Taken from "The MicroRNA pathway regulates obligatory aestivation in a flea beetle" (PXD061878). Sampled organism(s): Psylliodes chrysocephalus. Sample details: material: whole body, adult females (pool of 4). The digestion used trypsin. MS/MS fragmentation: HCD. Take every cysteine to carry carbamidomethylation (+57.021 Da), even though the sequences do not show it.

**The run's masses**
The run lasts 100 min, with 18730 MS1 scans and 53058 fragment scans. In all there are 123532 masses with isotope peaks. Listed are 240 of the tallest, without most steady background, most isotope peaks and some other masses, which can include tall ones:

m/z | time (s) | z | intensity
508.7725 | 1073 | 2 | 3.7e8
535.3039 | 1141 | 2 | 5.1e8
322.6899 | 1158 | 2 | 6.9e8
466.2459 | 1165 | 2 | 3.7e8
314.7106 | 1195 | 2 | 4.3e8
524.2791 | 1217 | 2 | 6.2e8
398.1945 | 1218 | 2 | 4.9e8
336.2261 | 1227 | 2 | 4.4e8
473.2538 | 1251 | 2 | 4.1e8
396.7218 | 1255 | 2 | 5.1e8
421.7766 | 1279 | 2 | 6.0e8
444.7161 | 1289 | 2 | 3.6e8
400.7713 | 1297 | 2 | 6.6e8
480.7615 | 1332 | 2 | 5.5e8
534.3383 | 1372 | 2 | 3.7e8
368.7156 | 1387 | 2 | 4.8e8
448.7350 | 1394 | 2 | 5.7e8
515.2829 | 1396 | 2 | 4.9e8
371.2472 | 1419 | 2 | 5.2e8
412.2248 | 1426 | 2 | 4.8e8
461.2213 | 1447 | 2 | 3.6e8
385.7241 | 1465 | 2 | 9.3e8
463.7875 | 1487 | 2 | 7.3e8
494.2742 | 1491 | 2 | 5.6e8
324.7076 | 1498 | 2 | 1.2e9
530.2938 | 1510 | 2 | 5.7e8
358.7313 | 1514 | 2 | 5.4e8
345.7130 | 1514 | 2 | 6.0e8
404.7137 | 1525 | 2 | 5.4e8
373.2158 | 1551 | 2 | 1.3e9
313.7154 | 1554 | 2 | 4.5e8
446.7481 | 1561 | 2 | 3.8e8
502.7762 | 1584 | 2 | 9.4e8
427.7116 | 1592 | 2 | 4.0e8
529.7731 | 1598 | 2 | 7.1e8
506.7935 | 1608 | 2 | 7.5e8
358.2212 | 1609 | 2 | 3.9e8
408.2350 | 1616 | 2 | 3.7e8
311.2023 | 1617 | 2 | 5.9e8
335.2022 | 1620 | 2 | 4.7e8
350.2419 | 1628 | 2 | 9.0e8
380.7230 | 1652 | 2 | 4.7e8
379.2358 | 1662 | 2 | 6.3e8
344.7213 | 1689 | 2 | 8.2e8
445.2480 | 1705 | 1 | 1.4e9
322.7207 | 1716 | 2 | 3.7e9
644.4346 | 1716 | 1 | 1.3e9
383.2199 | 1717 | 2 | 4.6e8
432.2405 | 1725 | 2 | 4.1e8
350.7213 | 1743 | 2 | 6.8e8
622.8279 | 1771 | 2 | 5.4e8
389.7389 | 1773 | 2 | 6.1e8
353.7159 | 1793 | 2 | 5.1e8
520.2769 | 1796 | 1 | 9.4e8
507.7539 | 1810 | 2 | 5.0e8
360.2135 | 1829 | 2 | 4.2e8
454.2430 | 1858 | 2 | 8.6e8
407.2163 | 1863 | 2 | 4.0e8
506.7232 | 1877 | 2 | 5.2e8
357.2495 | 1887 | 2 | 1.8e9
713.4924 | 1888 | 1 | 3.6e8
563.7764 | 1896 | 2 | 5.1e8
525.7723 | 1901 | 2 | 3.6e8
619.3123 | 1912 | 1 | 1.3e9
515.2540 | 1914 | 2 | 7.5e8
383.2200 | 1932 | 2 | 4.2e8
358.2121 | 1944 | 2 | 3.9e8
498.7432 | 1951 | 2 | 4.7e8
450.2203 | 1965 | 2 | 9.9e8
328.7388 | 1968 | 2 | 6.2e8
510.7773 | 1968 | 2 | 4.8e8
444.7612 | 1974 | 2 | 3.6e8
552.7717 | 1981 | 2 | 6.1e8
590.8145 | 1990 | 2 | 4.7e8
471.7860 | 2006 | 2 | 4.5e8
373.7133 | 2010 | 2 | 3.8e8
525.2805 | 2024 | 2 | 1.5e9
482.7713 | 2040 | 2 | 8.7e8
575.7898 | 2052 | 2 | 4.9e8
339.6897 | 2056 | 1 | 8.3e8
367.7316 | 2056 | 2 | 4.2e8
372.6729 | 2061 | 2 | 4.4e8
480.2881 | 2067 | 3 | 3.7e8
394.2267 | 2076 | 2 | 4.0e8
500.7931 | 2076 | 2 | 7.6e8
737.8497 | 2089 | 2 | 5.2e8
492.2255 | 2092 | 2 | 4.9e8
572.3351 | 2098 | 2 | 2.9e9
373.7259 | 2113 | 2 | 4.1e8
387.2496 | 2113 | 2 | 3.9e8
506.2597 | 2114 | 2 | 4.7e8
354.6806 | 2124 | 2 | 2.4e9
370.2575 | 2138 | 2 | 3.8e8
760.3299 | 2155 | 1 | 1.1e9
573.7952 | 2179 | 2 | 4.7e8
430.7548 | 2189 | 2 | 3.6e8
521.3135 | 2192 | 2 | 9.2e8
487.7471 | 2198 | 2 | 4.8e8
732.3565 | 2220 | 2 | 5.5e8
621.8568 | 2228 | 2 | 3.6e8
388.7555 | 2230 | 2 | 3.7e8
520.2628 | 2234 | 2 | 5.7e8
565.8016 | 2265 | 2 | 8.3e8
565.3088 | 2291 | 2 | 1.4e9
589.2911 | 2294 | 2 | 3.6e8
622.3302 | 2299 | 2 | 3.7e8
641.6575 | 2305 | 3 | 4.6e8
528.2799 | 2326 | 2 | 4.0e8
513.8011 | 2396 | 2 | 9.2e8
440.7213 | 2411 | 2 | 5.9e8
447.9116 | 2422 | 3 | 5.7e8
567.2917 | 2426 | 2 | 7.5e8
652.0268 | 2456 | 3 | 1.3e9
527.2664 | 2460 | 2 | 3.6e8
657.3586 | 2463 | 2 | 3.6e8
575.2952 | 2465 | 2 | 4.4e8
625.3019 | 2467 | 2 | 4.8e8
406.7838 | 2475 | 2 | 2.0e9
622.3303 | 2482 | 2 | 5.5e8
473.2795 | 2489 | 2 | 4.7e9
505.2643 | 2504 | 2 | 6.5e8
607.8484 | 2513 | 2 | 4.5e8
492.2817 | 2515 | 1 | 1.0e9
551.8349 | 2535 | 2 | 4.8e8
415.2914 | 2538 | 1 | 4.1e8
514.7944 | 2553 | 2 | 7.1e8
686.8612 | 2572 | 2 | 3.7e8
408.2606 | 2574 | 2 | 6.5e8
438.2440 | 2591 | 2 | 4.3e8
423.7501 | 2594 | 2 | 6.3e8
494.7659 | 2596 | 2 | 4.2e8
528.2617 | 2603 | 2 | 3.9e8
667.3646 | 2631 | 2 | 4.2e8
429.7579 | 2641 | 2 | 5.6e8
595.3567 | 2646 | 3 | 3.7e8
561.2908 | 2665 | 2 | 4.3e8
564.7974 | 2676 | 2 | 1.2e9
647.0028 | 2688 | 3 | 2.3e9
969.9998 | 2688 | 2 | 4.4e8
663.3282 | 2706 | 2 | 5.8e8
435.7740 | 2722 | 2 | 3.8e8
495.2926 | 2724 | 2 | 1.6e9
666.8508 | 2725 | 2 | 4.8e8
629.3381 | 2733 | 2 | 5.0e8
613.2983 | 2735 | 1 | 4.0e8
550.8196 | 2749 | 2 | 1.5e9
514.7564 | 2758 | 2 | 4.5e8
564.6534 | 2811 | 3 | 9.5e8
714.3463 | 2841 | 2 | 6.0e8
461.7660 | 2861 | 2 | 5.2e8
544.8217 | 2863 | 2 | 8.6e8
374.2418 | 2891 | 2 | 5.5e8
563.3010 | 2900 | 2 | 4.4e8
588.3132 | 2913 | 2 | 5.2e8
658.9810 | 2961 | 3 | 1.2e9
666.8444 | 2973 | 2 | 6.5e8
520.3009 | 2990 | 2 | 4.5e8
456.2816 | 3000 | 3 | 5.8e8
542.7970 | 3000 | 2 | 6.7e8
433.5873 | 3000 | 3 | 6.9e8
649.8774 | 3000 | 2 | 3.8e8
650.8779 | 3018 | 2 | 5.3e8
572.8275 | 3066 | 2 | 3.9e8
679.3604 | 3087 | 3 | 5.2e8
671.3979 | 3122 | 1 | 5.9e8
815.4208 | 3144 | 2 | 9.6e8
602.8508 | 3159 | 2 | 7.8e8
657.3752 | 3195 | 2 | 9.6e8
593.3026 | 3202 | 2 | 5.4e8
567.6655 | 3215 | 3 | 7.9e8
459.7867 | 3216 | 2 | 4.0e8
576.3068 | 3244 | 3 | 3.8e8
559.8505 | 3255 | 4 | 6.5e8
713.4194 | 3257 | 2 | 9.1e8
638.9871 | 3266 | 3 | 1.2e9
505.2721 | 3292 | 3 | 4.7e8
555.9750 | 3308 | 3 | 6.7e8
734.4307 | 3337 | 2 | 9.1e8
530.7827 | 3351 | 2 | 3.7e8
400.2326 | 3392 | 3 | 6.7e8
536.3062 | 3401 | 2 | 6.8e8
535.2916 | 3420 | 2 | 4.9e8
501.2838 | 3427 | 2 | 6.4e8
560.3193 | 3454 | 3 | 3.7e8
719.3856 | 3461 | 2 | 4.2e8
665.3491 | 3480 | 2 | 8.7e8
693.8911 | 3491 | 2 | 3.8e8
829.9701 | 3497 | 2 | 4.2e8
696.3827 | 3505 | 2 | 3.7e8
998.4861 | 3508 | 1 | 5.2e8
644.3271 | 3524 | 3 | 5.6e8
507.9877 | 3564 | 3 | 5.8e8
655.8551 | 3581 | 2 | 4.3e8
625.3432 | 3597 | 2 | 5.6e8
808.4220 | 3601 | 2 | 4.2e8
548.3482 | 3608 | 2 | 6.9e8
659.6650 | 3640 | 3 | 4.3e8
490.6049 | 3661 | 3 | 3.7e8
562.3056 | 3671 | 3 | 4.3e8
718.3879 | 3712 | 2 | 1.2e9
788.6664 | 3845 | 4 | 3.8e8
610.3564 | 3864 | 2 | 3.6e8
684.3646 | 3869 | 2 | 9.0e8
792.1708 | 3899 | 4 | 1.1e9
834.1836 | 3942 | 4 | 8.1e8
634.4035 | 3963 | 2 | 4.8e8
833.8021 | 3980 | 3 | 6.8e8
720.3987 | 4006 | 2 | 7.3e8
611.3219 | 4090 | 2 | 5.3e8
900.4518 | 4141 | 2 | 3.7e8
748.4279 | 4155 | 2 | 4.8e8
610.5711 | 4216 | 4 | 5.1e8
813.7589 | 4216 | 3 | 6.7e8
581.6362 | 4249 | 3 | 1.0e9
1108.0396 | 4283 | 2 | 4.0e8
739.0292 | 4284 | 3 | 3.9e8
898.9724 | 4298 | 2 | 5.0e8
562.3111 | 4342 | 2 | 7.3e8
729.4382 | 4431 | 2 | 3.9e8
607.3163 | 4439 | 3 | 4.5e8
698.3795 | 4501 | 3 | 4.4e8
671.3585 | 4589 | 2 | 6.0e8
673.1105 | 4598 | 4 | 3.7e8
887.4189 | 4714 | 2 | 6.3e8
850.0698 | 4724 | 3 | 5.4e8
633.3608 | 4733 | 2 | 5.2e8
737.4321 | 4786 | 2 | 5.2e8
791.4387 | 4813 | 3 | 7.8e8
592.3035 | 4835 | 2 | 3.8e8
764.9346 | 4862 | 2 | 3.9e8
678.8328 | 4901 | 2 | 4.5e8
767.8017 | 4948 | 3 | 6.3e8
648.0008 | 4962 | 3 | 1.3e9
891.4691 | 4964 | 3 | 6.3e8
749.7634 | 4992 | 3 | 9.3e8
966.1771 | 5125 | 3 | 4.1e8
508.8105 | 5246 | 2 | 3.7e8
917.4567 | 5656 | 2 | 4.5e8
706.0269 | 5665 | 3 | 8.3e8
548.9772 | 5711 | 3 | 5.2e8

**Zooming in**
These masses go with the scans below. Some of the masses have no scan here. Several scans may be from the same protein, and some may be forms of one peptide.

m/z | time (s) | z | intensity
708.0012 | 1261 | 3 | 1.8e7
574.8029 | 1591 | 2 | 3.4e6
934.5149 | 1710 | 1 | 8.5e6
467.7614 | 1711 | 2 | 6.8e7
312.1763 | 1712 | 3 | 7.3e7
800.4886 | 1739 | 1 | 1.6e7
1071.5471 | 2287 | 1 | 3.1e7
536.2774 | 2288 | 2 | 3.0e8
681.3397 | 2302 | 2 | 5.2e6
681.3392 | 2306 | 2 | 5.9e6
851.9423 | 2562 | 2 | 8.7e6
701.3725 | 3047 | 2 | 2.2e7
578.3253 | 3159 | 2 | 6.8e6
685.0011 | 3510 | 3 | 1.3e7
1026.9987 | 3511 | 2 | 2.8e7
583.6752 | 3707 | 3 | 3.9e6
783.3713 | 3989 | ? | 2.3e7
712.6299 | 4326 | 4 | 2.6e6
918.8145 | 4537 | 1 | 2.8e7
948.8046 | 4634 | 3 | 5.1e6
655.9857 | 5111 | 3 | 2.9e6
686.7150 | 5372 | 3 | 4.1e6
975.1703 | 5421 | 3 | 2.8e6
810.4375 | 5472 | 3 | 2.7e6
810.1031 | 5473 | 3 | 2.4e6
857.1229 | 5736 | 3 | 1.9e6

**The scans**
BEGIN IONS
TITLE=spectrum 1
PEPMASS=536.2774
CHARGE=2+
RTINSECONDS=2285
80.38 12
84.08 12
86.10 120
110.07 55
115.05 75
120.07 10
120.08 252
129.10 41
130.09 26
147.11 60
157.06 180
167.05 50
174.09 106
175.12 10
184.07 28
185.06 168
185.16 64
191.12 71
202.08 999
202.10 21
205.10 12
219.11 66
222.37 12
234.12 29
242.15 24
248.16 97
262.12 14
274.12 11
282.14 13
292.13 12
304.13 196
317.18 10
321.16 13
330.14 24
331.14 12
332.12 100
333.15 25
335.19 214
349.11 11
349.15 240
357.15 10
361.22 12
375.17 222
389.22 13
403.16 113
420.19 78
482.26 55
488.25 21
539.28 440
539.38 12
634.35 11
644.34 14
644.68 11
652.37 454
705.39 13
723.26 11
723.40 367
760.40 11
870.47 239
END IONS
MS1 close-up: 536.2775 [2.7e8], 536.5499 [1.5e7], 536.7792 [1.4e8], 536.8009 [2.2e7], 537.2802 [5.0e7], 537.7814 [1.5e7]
First choice: SNFALGFSTK
Confidence: 99%
Other candidates: n/a
From: Voltage-dependent anion-selective channel protein 3 (PSYICH_LOCUS10449, A0A9P0D3W2)
Ions assigned: Imm-K-NH3 84.08, Imm-L/I 86.10, Imm-F 120.08, y1-H2O 129.10, y1-NH3 130.09, y1 147.11, a2 174.09, b2-H2O 184.07, b2-NH3 185.06, internal FA-CO 191.12, b2 202.08, internal GF 205.10, internal FA 219.11, internal NF-CO 234.12, internal ALG 242.15, y2 248.16, internal NF 262.12, internal GFS-H2O 274.12, internal GFS 292.13, y3-H2O 317.18, a3 321.16, b3-H2O 331.14, b3-NH3 332.12, internal NFA 333.15, y3 335.19, b3 349.15, internal FALG 389.22, b4-NH3 403.16, b4 420.19, y4 482.26, y5 539.28, y6-H2O 634.35, y6 652.37, y7-H2O 705.39, y7 723.40, y8 870.47

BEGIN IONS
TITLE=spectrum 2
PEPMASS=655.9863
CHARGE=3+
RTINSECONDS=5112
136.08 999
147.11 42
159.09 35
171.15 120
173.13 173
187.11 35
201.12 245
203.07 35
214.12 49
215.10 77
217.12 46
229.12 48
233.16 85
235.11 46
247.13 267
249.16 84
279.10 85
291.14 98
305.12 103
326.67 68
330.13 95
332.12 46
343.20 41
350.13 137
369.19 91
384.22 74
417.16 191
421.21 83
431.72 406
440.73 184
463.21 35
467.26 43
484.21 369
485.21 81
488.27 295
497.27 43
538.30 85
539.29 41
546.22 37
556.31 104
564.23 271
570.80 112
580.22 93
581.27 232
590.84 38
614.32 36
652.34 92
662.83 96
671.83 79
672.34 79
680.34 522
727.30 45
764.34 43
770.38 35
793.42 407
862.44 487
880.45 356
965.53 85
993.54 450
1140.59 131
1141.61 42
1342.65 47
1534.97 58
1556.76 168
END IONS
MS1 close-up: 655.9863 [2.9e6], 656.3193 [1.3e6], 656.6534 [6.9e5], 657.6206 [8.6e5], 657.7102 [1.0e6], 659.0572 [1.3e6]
First choice: no peptide assigned

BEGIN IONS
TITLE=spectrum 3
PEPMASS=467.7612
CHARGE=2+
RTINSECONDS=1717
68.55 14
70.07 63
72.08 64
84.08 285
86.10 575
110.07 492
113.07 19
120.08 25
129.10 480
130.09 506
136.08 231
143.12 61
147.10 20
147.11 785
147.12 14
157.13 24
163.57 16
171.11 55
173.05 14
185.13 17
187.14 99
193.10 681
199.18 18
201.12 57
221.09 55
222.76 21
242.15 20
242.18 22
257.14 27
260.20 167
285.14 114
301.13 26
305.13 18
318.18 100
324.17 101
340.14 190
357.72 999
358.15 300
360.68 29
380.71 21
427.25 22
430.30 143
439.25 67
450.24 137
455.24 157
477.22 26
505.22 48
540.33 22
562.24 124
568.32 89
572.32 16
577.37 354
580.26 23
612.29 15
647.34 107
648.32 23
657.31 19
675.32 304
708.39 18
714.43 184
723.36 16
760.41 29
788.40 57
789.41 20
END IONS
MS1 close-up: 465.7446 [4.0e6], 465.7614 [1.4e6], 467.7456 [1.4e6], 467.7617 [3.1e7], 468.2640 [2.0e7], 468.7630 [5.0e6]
First choice: GYHFGLIK
Confidence: 99%
Other candidates: n/a
From: Voltage-dependent anion-selective channel protein 3 (PSYICH_LOCUS10449, A0A9P0D3W2)
Ions assigned: Imm-K-NH3 84.08, Imm-L/I 86.10, Imm-H 110.07, Imm-F 120.08, y1-H2O 129.10, y1-NH3 130.09, Imm-Y 136.08, internal GL-CO 143.12, y1 147.11, internal GL 171.11, a2 193.10, b2 221.09, internal HF-CO 257.14, y2 260.20, internal HF 285.14, internal YH 301.13, internal FGL 318.18, b3-H2O 340.14, y6++ 357.72, b3 358.15, y4 430.30, y7++ 439.25, internal HFGL 455.24, a4 477.22, b4 505.22, b5 562.24, y5 577.37, b6-H2O 657.31, b6 675.32, y6 714.43

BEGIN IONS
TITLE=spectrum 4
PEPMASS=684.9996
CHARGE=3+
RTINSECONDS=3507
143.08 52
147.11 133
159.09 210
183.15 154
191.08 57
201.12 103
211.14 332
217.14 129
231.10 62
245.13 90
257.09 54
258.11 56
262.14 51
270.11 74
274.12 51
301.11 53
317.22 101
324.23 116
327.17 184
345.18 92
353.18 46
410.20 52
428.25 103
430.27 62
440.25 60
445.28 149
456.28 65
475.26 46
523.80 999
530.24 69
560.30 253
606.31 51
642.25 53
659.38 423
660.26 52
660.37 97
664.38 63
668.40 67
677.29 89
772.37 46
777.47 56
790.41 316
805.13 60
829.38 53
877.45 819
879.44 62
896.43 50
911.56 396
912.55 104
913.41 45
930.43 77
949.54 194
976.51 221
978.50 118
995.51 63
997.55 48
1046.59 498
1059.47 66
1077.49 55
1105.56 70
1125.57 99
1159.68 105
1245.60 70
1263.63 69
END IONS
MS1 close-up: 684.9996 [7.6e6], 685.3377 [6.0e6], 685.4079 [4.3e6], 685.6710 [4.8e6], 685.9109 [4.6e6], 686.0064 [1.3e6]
First choice: WSTSNTLGTEVSMVDQGLK
Confidence: 99%
Other candidates: n/a
From: Voltage-dependent anion-selective channel protein 3 (PSYICH_LOCUS10449, A0A9P0D3W2)
Ions assigned: y1 147.11, Imm-W 159.09, b2 274.12, internal DQG 301.11, y3 317.22, y4-NH3 428.25, y4 445.28, y5 560.30, y6 659.38, b6-NH3 660.26, b6 677.29, b7-H2O 772.37, y7 790.41, b8-H2O 829.38, y8 877.45, b9-H2O 930.43, y9 976.51, b10-H2O 1059.47, b10 1077.49, y10 1105.56, y12-H2O 1245.60, y12 1263.63

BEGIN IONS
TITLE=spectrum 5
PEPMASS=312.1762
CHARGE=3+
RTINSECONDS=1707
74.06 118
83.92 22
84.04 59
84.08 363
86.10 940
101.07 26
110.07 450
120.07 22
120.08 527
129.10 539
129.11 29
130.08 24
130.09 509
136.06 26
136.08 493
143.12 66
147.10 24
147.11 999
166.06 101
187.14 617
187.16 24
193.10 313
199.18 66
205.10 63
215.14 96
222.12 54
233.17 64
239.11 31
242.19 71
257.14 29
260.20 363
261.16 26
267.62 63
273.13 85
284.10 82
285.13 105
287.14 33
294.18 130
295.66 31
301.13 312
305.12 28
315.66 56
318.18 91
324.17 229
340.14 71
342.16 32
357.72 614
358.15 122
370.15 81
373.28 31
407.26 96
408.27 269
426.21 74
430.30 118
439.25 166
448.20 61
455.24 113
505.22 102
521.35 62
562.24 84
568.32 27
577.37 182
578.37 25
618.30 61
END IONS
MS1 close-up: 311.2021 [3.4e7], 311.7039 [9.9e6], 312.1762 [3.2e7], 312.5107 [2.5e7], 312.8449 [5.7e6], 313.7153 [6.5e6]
Same neutral mass as scan 3, at another charge and at about the same time. Shared peaks include scan 3's b4, b5, y1, y2, y4, y5, y6++ and y7++.
First choice: GYHFGLIK
Confidence: 99%
Other candidates: n/a
From: Voltage-dependent anion-selective channel protein 3 (PSYICH_LOCUS10449, A0A9P0D3W2)
Ions assigned: y1++ 74.06, Imm-K-NH3 84.08, Imm-L/I 86.10, Imm-H 110.07, Imm-F 120.08, y1-H2O 129.10, y1-NH3 130.09, Imm-Y 136.08, y1 147.11, y3++ 187.14, a2 193.10, internal FG 205.10, y2-H2O 242.19, internal HF-CO 257.14, y2 260.20, internal YH-CO 273.13, internal HF 285.13, internal YH 301.13, internal FGL 318.18, b3-H2O 340.14, internal HFG 342.16, y6++ 357.72, b3 358.15, y3 373.28, y4 430.30, y7++ 439.25, internal YHF 448.20, internal HFGL 455.24, b4 505.22, b5 562.24, y5 577.37

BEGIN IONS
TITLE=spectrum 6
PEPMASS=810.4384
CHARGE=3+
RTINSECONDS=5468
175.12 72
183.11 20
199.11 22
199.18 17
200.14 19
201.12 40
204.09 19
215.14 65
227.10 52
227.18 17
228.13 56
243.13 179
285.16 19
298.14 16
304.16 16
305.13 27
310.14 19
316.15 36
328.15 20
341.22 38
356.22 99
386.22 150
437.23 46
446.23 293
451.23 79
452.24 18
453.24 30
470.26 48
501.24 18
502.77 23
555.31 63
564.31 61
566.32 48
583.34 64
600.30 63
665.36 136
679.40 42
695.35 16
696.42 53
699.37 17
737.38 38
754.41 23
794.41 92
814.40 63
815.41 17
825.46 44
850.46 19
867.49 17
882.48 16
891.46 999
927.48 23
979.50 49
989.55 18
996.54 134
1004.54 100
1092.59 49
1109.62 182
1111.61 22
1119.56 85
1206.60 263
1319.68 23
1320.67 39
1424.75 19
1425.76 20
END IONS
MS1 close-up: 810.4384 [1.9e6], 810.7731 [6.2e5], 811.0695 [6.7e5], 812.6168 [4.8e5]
First choice: LELLNLEGNLLSDLPETIFER selected as M+1
Confidence: 98%
Other candidates: n/a
From: LRRCT domain-containing protein (PSYICH_LOCUS9822, A0A9P0D036)
Ions assigned: y1 175.12, internal LS-H2O 183.11, internal PE-CO 199.11, internal LL-CO 199.18, internal LN-CO 200.14, internal LS 201.12, a2 215.14, internal PE 227.10, internal LL 227.18, internal LN 228.13, b2 243.13, internal GNL 285.16, internal LSD-H2O 298.14, y2 304.16, internal PET-H2O 310.14, internal LSD 316.15, internal PET 328.15, internal LLN 341.22, b3 356.22, y7-H2O++ 437.23, y7++ 446.23, y3 451.23, internal ELLN 470.26, y8++ 502.77, y4 564.31, b5-NH3 566.32, b5 583.34, y5 665.36, b6-NH3 679.40, b6 696.42, y6 794.41, b7 825.46, b8 882.48, y7 891.46, b9-NH3 979.50, b9 996.54, y8 1004.54, b10-NH3 1092.59, b10 1109.62, y9 1119.56, y10 1206.60, y11 1319.68, b13 1424.75, b13 isotope 1425.76

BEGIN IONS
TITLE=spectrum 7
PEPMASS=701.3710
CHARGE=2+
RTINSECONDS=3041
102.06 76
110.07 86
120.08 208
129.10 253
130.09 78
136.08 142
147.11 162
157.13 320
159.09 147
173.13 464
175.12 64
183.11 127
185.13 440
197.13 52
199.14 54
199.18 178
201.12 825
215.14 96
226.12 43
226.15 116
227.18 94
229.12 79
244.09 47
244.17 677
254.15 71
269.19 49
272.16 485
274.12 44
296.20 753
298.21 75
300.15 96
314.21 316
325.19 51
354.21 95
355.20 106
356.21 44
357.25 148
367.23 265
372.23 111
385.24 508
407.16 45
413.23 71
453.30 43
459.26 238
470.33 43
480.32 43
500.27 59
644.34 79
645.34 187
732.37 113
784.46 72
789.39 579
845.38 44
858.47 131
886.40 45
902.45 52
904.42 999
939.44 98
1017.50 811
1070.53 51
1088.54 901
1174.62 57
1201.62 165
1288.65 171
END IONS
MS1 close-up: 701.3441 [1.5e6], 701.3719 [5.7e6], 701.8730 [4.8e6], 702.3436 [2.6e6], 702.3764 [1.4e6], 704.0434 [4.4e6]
First choice: ISIALDGSWSQPK
Confidence: 99%
Other candidates: n/a
From: Myrosinase 1-like (PSYICH_LOCUS5521, A0A9P0CJT8)
Ions assigned: y1-H2O 129.10, y1-NH3 130.09, y1 147.11, internal IA-CO 157.13, Imm-W 159.09, a2 173.13, b2-H2O 183.11, internal IA 185.13, b2 201.12, internal QP 226.12, y2-H2O 226.15, internal LD 229.12, y2 244.17, internal SIA-H2O 254.15, internal SIA 272.16, internal SW 274.12, b3-H2O 296.20, internal IAL 298.21, internal ALD 300.15, b3 314.21, y3-H2O 354.21, y3-NH3 355.20, a4 357.25, b4-H2O 367.23, y3 372.23, b4 385.24, y4 459.26, b5-H2O 480.32, y5 645.34, y6 732.37, y7 789.39, y8-H2O 886.40, y8 904.42, y9 1017.50, y10-H2O 1070.53, y10 1088.54, y11 1201.62, y12 1288.65

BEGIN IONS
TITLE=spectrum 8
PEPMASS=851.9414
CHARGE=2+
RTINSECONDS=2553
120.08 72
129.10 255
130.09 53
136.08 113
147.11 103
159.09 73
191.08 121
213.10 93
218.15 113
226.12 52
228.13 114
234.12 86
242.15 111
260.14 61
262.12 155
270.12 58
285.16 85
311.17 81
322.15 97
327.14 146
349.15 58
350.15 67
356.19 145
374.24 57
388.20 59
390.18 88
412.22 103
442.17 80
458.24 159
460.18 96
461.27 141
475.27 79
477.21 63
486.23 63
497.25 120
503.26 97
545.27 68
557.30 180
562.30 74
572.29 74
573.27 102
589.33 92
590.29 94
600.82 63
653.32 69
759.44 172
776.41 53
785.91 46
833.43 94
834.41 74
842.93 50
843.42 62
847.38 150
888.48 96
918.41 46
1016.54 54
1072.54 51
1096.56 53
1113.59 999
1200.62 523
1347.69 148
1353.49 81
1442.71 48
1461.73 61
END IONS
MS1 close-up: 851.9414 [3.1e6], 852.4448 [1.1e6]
First choice: AGINFSPQEGLQSGVAK
Confidence: 99%
Other candidates: n/a
From: Voltage-dependent anion-selective channel protein 3 (PSYICH_LOCUS10449, A0A9P0D3W2)
Ions assigned: Imm-F 120.08, y1-H2O 129.10, y1-NH3 130.09, y1 147.11, y2 218.15, internal PQ 226.12, internal IN 228.13, internal NF-CO 234.12, b3 242.15, internal NF 262.12, internal GIN 285.16, internal NFS 349.15, b4 356.19, y4 374.24, y5 461.27, a5 475.27, b5-NH3 486.23, b5 503.26, y11++ 557.30, a6 562.30, b6-H2O 572.29, b6-NH3 573.27, y6 589.33, b6 590.29, y12++ 600.82, internal PQEGLQ 653.32, y8 759.44, parent-H2O++ 842.93, parent-NH3++ 843.42, y9 888.48, y10 1016.54, y11 1113.59, y12 1200.62, y13 1347.69, y14 1461.73

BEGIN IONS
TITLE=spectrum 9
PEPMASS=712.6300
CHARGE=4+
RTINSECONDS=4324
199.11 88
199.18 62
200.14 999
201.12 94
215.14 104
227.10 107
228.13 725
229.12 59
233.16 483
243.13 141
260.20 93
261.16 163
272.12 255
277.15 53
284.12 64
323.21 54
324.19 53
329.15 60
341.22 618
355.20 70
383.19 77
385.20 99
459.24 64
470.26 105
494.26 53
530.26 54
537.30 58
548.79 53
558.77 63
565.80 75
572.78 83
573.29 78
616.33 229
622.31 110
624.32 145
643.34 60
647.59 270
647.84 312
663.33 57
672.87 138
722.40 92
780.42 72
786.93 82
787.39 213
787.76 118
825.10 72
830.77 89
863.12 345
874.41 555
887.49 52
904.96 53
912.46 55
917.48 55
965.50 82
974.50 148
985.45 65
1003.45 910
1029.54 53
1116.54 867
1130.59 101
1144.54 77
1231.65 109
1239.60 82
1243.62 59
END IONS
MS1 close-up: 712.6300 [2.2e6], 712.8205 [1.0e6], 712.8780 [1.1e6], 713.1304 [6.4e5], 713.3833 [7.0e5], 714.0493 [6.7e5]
First choice: IFPEGVFKDEIEVITGVGHYQTQIK
Confidence: 99%
Other candidates: n/a
From: Myrosinase 1-like (PSYICH_LOCUS5521, A0A9P0CJT8)
Ions assigned: a2 233.16, y2 260.20, b2 261.16, internal PEG 284.12, internal PEGV 383.19, y7++ 459.24, internal PEGVF 530.26, y9++ 537.30, y10++ 565.80, b10-H2O++ 572.78, y11++ 616.33, b6 643.34, y23++++ 647.59, y23++++ isotope 647.84, y12++ 672.87, y13++ 722.40, y6 780.42, y14++ 786.93, y21+++ 787.76, y22+++ 830.77, y23+++ 863.12, y7 917.48, y17++ 965.50, y8 974.50, y18++ 1029.54, y10 1130.59, y11 1231.65

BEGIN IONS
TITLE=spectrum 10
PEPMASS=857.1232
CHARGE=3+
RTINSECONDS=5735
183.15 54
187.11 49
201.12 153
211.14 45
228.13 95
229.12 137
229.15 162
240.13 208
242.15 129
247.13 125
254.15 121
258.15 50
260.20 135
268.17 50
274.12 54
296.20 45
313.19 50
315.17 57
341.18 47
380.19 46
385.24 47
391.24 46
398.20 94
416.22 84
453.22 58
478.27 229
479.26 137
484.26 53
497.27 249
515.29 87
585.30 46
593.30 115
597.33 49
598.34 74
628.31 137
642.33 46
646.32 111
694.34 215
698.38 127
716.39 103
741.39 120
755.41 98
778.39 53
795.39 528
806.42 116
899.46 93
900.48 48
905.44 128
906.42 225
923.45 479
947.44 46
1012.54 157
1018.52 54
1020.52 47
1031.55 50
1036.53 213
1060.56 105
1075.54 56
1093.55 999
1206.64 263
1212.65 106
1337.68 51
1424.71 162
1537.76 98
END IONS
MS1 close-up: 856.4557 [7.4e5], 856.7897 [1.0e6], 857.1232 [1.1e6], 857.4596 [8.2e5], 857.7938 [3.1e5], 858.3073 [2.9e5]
First choice: GSIGTVMIGTILSMLGIQTTDSMLK selected as M+2
Confidence: 99%
Other candidates: n/a
From: EF-hand domain-containing protein (PSYICH_LOCUS11548, A0A9P0D238)
Ions assigned: internal SI 201.12, b3-H2O 240.13, internal IQ 242.15, b3 258.15, y2 260.20, b4 315.17, internal IGTI 385.24, y3 391.24, y7++ 398.20, b5 416.22, y8-H2O++ 453.22, y4 478.27, b6-H2O 497.27, b6 515.29, y5 593.30, b7-H2O 628.31, b7 646.32, y6 694.34, b8-H2O 741.39, y7 795.39, b10-H2O 899.46, y8-H2O 905.44, y8-NH3 906.42, y8 923.45, b11-H2O 1012.54, y9-H2O 1018.52, y9 1036.53, y10-H2O 1075.54, y10 1093.55, y11 1206.64, b13-H2O 1212.65, y12 1337.68, y13 1424.71

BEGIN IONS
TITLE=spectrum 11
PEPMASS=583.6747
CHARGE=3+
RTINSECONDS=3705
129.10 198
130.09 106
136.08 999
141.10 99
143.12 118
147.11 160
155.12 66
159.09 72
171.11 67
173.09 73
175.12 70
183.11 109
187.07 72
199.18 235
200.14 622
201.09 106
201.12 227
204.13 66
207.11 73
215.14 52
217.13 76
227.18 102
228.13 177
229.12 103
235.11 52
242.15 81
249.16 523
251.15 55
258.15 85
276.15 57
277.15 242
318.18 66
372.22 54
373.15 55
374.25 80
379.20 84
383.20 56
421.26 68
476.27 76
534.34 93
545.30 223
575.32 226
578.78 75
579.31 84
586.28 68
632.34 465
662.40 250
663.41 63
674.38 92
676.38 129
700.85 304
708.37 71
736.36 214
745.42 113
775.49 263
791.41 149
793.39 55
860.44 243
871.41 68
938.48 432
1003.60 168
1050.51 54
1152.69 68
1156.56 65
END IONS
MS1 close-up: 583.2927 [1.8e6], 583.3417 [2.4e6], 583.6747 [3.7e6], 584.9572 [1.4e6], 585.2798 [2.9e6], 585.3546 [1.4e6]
First choice: GLIHLQLLDLSGNNIK selected as M+1
Confidence: 99%
Other candidates: n/a
From: LRRCT domain-containing protein (PSYICH_LOCUS9822, A0A9P0D036)
Ions assigned: y1-H2O 129.10, y1-NH3 130.09, a2 143.12, y1 147.11, b2 171.11, internal LSG 258.15, internal SGNN 373.15, y3 374.25, b4 421.26, b5 534.34, y5 545.30, y6 632.34, b6 662.40, y7 745.42, b7 775.49, y8 860.44, b9 1003.60

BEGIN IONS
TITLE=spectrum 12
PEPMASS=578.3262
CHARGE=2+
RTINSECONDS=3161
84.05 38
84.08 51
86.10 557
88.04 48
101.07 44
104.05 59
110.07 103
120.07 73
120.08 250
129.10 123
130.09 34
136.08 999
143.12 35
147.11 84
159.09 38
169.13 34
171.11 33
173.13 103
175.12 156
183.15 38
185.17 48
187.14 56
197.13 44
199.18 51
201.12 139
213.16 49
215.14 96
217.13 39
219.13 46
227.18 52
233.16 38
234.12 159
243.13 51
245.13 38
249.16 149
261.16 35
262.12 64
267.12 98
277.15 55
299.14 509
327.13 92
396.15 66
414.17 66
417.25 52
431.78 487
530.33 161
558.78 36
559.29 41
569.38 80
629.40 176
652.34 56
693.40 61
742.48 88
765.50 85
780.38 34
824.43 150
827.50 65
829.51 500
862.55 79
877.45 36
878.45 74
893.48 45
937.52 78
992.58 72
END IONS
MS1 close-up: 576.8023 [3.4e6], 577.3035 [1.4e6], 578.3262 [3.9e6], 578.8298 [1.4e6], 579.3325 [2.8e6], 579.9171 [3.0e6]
First choice: YYSLVILER
Confidence: 99%
Other candidates: n/a
From: Myrosinase 1-like (PSYICH_LOCUS5521, A0A9P0CJT8)
Ions assigned: Imm-E-H2O 84.05, Imm-L/I 86.10, Imm-Y 136.08, internal SL-CO 173.13, y1 175.12, internal LV-CO 185.17, internal IL-CO 199.18, internal SL 201.12, internal LV 213.16, internal LE-CO 215.14, internal IL 227.18, internal LE 243.13, a2 299.14, b2 327.13, b3-H2O 396.15, b3 414.17, y3 417.25, y4 530.33, y5 629.40, y6 742.48, y7 829.51, y8 992.58

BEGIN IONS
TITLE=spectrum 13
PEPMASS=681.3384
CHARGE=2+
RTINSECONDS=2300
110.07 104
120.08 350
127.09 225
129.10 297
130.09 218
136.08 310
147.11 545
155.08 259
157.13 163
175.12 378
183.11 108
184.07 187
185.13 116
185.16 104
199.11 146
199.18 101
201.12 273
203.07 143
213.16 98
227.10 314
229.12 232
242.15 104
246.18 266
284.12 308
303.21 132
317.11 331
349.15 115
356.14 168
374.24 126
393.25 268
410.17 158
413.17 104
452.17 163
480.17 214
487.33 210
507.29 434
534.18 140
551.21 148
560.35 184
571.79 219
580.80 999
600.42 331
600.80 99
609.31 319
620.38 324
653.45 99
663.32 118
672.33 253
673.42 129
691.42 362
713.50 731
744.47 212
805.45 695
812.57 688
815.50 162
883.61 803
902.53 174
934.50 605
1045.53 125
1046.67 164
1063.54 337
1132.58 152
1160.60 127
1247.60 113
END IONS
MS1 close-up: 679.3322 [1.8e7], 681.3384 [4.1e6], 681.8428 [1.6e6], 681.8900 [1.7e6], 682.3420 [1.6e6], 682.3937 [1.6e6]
First choice: GSGPEENALNFVK
Confidence: 99%
Other candidates: n/a
From: Uncharacterized protein (PSYICH_LOCUS9745, A0A9P0D0X7)
Ions assigned: Imm-F 120.08, internal GP-CO 127.09, y1-H2O 129.10, y1-NH3 130.09, y1 147.11, internal GP 155.08, internal AL-CO 157.13, b3-H2O 184.07, internal AL 185.13, internal PE-CO 199.11, internal PE 227.10, y2 246.18, internal GPE 284.12, internal PEE 356.14, y3 393.25, b5-H2O 410.17, internal GPEE 413.17, y4 507.29, y10-H2O++ 571.79, y10++ 580.80, y11-NH3++ 600.80, y11++ 609.31, y5 620.38, parent-H2O++ 672.33, y6 691.42, y7 805.45, y8 934.50, y9-H2O 1045.53, y9 1063.54, y10 1160.60

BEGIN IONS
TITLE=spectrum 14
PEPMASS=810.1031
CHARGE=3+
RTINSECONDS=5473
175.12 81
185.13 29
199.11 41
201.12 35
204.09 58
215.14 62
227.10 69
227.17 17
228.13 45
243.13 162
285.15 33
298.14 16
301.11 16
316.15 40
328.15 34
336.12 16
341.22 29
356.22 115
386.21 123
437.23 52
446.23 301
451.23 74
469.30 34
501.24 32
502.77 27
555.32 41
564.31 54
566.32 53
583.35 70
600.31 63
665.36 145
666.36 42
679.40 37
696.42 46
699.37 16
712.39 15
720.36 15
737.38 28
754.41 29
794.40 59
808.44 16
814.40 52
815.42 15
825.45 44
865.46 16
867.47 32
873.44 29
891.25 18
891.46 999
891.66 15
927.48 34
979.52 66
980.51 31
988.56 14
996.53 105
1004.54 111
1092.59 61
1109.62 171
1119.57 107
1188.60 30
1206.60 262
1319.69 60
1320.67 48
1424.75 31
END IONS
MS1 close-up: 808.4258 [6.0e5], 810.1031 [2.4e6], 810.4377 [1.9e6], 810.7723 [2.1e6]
First choice: LELLNLEGNLLSDLPETIFER
Confidence: 99%
Other candidates: n/a
From: LRRCT domain-containing protein (PSYICH_LOCUS9822, A0A9P0D036)
Ions assigned: y1 175.12, internal PE-CO 199.11, internal LS 201.12, a2 215.14, internal PE 227.10, internal LL 227.17, internal LN 228.13, b2 243.13, internal GNL 285.15, internal LSD-H2O 298.14, internal EGN 301.11, internal LSD 316.15, internal PET 328.15, internal LLN 341.22, b3 356.22, y7-H2O++ 437.23, y7++ 446.23, y3 451.23, b4 469.30, y8++ 502.77, y4 564.31, b5-NH3 566.32, b5 583.35, y5 665.36, b6-NH3 679.40, b6 696.42, y6 794.40, b7-NH3 808.44, b8-NH3 865.46, y7-H2O 873.44, y7 891.46, b9-NH3 979.52, y17++ 980.51, b9 996.53, y8 1004.54, b10-NH3 1092.59, b10 1109.62, y9 1119.57, y10 1206.60, y11 1319.69

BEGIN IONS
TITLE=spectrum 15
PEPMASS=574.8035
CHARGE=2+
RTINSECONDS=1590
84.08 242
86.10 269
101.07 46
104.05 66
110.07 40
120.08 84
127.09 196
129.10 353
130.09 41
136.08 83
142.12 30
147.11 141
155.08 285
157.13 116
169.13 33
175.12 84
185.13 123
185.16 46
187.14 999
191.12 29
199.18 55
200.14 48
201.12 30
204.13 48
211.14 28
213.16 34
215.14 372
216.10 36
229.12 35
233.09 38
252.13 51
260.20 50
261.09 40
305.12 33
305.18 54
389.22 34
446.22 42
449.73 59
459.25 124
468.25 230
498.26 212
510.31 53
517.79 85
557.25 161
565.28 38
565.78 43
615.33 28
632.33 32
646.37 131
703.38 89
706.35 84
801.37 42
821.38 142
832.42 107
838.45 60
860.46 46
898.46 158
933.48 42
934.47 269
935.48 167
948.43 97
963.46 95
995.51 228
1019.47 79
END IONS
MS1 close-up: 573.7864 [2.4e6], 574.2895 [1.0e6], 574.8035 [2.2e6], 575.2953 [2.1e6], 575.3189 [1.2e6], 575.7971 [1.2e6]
First choice: TIIDTCGQIK
Confidence: 90%
Other candidates: n/a
From: Uncharacterized protein (PSYICH_LOCUS9745, A0A9P0D0X7)
Ions assigned: Imm-K-NH3 84.08, Imm-L/I 86.10, Imm-Q 101.07, y1-H2O 129.10, y1-NH3 130.09, y1 147.11, a2 187.14, b2 215.14, y2 260.20, y6 706.35, y7 821.38, y8 934.47

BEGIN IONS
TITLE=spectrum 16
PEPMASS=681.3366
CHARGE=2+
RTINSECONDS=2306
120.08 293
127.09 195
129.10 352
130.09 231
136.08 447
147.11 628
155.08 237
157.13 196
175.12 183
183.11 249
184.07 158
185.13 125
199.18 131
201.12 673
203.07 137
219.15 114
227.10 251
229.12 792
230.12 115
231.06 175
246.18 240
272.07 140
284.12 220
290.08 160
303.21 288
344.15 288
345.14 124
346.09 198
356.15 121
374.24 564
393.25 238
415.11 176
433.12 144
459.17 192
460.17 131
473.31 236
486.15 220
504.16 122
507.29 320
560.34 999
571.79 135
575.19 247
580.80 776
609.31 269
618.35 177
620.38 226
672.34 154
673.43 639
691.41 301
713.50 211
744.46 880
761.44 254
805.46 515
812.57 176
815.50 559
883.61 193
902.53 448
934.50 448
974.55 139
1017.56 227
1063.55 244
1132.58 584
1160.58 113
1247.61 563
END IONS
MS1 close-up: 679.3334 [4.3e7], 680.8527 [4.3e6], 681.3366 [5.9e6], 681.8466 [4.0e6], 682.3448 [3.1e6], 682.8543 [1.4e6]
The same precursor as scan 13 and at about the same time. Shared peaks include that scan's y4, y5, y6, y7, y8, y9, y10++ and y11++.
First choice: GSGPEENALNFVK
Confidence: 99%
Other candidates: n/a
From: Uncharacterized protein (PSYICH_LOCUS9745, A0A9P0D0X7)
Ions assigned: Imm-F 120.08, y1-H2O 129.10, y1-NH3 130.09, y1 147.11, b3-H2O 184.07, y2 246.18, internal GPE 284.12, internal PEE 356.15, y3 393.25, y4 507.29, y10-H2O++ 571.79, y10++ 580.80, y11++ 609.31, y5 620.38, parent-H2O++ 672.34, y6 691.41, y7 805.46, y8 934.50, y9 1063.55

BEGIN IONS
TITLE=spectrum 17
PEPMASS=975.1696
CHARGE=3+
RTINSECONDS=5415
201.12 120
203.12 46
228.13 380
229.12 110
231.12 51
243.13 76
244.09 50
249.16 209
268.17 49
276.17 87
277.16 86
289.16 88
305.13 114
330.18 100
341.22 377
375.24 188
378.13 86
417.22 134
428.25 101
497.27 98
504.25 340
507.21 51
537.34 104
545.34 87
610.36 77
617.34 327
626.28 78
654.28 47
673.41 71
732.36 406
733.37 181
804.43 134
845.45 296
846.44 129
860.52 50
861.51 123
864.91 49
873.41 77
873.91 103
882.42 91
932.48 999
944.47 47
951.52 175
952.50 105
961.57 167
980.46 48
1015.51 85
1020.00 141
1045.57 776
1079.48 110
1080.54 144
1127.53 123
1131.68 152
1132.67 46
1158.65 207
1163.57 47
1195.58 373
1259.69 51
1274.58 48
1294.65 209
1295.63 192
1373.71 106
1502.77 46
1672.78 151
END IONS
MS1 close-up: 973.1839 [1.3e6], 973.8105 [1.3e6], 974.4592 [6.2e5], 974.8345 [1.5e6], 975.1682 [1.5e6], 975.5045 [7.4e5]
First choice: NLLSSLNSDAFSGLENTLISLDLSQNR selected as M+2
Confidence: 99%
Other candidates: n/a
From: LRRCT domain-containing protein (PSYICH_LOCUS9822, A0A9P0D036)
Ions assigned: internal LS 201.12, b2 228.13, internal LD 229.12, internal LE 243.13, internal EN 244.09, y2 289.16, b3 341.22, y3 417.22, b4 428.25, b5-H2O 497.27, y4 504.25, b6-H2O 610.36, y5 617.34, y6 732.36, y7 845.45, y8 932.48, b9 944.47, b10 1015.51, y9 1045.57, y10 1158.65, y22-NH3++ 1195.58, y11 1259.69, y13 1502.77

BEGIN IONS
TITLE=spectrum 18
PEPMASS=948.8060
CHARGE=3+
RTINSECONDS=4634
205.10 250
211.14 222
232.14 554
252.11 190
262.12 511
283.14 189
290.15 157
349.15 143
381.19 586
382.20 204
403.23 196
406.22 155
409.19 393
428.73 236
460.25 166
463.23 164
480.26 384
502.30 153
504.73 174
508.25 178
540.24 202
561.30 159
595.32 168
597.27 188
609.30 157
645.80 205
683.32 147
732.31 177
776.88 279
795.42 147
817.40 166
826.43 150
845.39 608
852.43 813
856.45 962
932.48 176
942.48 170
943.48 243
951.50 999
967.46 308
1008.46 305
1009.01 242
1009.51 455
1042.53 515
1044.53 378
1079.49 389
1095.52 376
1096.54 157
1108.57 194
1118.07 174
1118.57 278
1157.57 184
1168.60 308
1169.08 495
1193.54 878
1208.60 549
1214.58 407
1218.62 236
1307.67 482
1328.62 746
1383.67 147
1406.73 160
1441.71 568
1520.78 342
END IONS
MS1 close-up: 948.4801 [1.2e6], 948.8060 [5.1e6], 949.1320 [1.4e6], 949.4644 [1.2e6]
First choice: NHFEFGLYANPIINGDWPQEVIDR
Confidence: 90%
Other candidates: n/a
From: Myrosinase 1-like (PSYICH_LOCUS5521, A0A9P0CJT8)
Ions assigned: b2 252.11, internal ANP 283.14, y2 290.15, internal YAN 349.15, y3 403.23, y7++ 428.73, y4 502.30, b8++ 504.73, b10++ 597.27, b11++ 645.80, b6 732.31, a7 817.40, y14++ 826.43, b7 845.39, y7 856.45, b8 1008.46, y8 1042.53, b9 1079.49, y9 1157.57, b10 1193.54, y10 1214.58, y11 1328.62, y12 1441.71

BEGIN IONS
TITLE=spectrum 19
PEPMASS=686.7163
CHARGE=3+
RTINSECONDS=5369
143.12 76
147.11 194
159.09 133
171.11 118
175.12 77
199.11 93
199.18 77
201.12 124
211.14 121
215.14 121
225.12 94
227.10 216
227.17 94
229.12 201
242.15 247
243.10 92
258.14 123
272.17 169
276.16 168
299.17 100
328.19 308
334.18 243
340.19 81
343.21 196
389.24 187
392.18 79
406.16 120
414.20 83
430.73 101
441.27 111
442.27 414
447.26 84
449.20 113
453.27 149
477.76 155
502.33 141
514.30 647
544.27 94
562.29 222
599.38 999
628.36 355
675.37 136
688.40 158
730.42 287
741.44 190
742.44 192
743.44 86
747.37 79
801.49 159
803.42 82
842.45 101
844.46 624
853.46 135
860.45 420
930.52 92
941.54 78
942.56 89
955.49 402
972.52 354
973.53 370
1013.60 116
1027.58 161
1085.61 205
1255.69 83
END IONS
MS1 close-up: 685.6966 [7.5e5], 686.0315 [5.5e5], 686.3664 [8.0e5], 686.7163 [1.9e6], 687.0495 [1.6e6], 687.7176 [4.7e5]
First choice: LGYLDIQGLLQNMPLLEK
Confidence: 99%
Other candidates: n/a
From: LRRCT domain-containing protein (PSYICH_LOCUS9822, A0A9P0D036)
Ions assigned: a2 143.12, y1 147.11, b2 171.11, internal LL-CO 199.18, internal LD-CO 201.12, internal PL 211.14, internal LL 227.17, internal LD 229.12, internal IQ 242.15, y2-H2O 258.14, y2 276.16, internal IQG 299.17, b3 334.18, y3 389.24, internal YLD 392.18, internal DIQG 414.20, b4 447.26, internal GYLD 449.20, internal PLLE 453.27, y8-H2O++ 477.76, y4 502.33, b5 562.29, y5 599.38, y11++ 628.36, b6 675.37, y6 730.42, b7 803.42, b8-H2O 842.45, y7 844.46, b8 860.45, y8-NH3 955.49, y8 972.52, b9 973.53, y9 1085.61

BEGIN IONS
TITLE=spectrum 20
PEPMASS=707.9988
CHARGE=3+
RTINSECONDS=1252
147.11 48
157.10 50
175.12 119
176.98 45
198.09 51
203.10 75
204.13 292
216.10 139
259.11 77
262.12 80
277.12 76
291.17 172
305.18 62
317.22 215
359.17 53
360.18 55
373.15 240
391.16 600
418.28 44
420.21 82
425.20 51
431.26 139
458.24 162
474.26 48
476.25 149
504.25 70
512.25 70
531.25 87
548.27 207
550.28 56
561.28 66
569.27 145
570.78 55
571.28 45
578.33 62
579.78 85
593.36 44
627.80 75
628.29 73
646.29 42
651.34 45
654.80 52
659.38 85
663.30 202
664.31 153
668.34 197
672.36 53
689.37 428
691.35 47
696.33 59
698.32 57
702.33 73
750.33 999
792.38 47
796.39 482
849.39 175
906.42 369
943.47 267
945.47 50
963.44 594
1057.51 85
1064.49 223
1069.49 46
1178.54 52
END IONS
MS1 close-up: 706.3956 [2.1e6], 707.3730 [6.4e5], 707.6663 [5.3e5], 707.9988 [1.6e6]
First choice: TTTAHGVQFNTGGVSDQESGK selected as M+1
Confidence: 99%
Other candidates: n/a
From: Voltage-dependent anion-selective channel protein 3 (PSYICH_LOCUS10449, A0A9P0D3W2)
Ions assigned: y1 147.11, internal GV 157.10, internal NT-H2O 198.09, b2 203.10, y2 204.13, internal NT 216.10, internal FN 262.12, y3 291.17, y4 420.21, y8++ 425.20, b5 512.25, y5-NH3 531.25, y5 548.27, b6 569.27, b11-H2O++ 570.78, b11-NH3++ 571.28, b11++ 579.78, b13-H2O++ 627.80, b13-NH3++ 628.29, y13-NH3++ 654.80, y6 663.30, b7 668.34, y7 750.33, b8 796.39, y8 849.39, y9 906.42, b9 943.47, y10 963.44, b10 1057.51, y11 1064.49, y12 1178.54

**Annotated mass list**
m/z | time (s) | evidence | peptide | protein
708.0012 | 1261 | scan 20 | TTTAHGVQFNTGGVSDQESGK selected as M+1 | Voltage-dependent anion-selective channel protein 3 (A0A9P0D3W2)
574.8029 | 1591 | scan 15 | TIIDTCGQIK | Uncharacterized protein (A0A9P0D0X7)
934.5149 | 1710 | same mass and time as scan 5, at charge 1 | GYHFGLIK | Voltage-dependent anion-selective channel protein 3 (A0A9P0D3W2)
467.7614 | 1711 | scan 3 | GYHFGLIK | Voltage-dependent anion-selective channel protein 3 (A0A9P0D3W2)
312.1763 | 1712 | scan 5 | GYHFGLIK | Voltage-dependent anion-selective channel protein 3 (A0A9P0D3W2)
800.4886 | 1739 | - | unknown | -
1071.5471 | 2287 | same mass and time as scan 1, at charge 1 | SNFALGFSTK | Voltage-dependent anion-selective channel protein 3 (A0A9P0D3W2)
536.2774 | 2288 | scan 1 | SNFALGFSTK | Voltage-dependent anion-selective channel protein 3 (A0A9P0D3W2)
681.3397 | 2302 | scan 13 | GSGPEENALNFVK | Uncharacterized protein (A0A9P0D0X7)
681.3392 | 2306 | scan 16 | GSGPEENALNFVK | Uncharacterized protein (A0A9P0D0X7)
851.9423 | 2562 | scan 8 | AGINFSPQEGLQSGVAK | Voltage-dependent anion-selective channel protein 3 (A0A9P0D3W2)
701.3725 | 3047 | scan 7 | ISIALDGSWSQPK | Myrosinase 1-like (A0A9P0CJT8)
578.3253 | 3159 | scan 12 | YYSLVILER | Myrosinase 1-like (A0A9P0CJT8)
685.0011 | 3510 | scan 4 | WSTSNTLGTEVSMVDQGLK | Voltage-dependent anion-selective channel protein 3 (A0A9P0D3W2)
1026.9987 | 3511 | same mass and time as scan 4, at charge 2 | WSTSNTLGTEVSMVDQGLK | Voltage-dependent anion-selective channel protein 3 (A0A9P0D3W2)
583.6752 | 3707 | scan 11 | GLIHLQLLDLSGNNIK selected as M+1 | LRRCT domain-containing protein (A0A9P0D036)
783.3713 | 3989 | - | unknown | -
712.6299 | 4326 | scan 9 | IFPEGVFKDEIEVITGVGHYQTQIK | Myrosinase 1-like (A0A9P0CJT8)
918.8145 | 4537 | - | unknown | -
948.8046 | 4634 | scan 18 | NHFEFGLYANPIINGDWPQEVIDR | Myrosinase 1-like (A0A9P0CJT8)
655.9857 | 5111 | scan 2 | unknown | -
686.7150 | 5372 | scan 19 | LGYLDIQGLLQNMPLLEK | LRRCT domain-containing protein (A0A9P0D036)
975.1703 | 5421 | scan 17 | NLLSSLNSDAFSGLENTLISLDLSQNR selected as M+2 | LRRCT domain-containing protein (A0A9P0D036)
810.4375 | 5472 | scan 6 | LELLNLEGNLLSDLPETIFER selected as M+1 | LRRCT domain-containing protein (A0A9P0D036)
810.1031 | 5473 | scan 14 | LELLNLEGNLLSDLPETIFER | LRRCT domain-containing protein (A0A9P0D036)
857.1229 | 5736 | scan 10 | GSIGTVMIGTILSMLGIQTTDSMLK selected as M+2 | EF-hand domain-containing protein (A0A9P0D238)

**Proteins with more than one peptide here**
- Scans 1, 3, 4, 5, 8 and 20: 5 peptides of Voltage-dependent anion-selective channel protein 3 (PSYICH_LOCUS10449, A0A9P0D3W2). These scans cover residues 52-59, 64-84, 106-124, 130-146 and 198-207 of its 358 residues.
- Scans 6, 11, 14, 17 and 19: 4 peptides of LRRCT domain-containing protein (PSYICH_LOCUS9822, A0A9P0D036). These scans cover residues 150-165, 451-477, 756-776 and 986-1003 of its 1338 residues.
- Scans 7, 9, 12 and 18: 4 peptides of Myrosinase 1-like (PSYICH_LOCUS5521, A0A9P0CJT8). These scans cover residues 103-127, 241-253, 267-290 and 474-482 of its 555 residues.
- Scans 13, 15 and 16: 2 peptides of Uncharacterized protein (PSYICH_LOCUS9745, A0A9P0D0X7). These scans cover residues 100-122 of its 138 residues.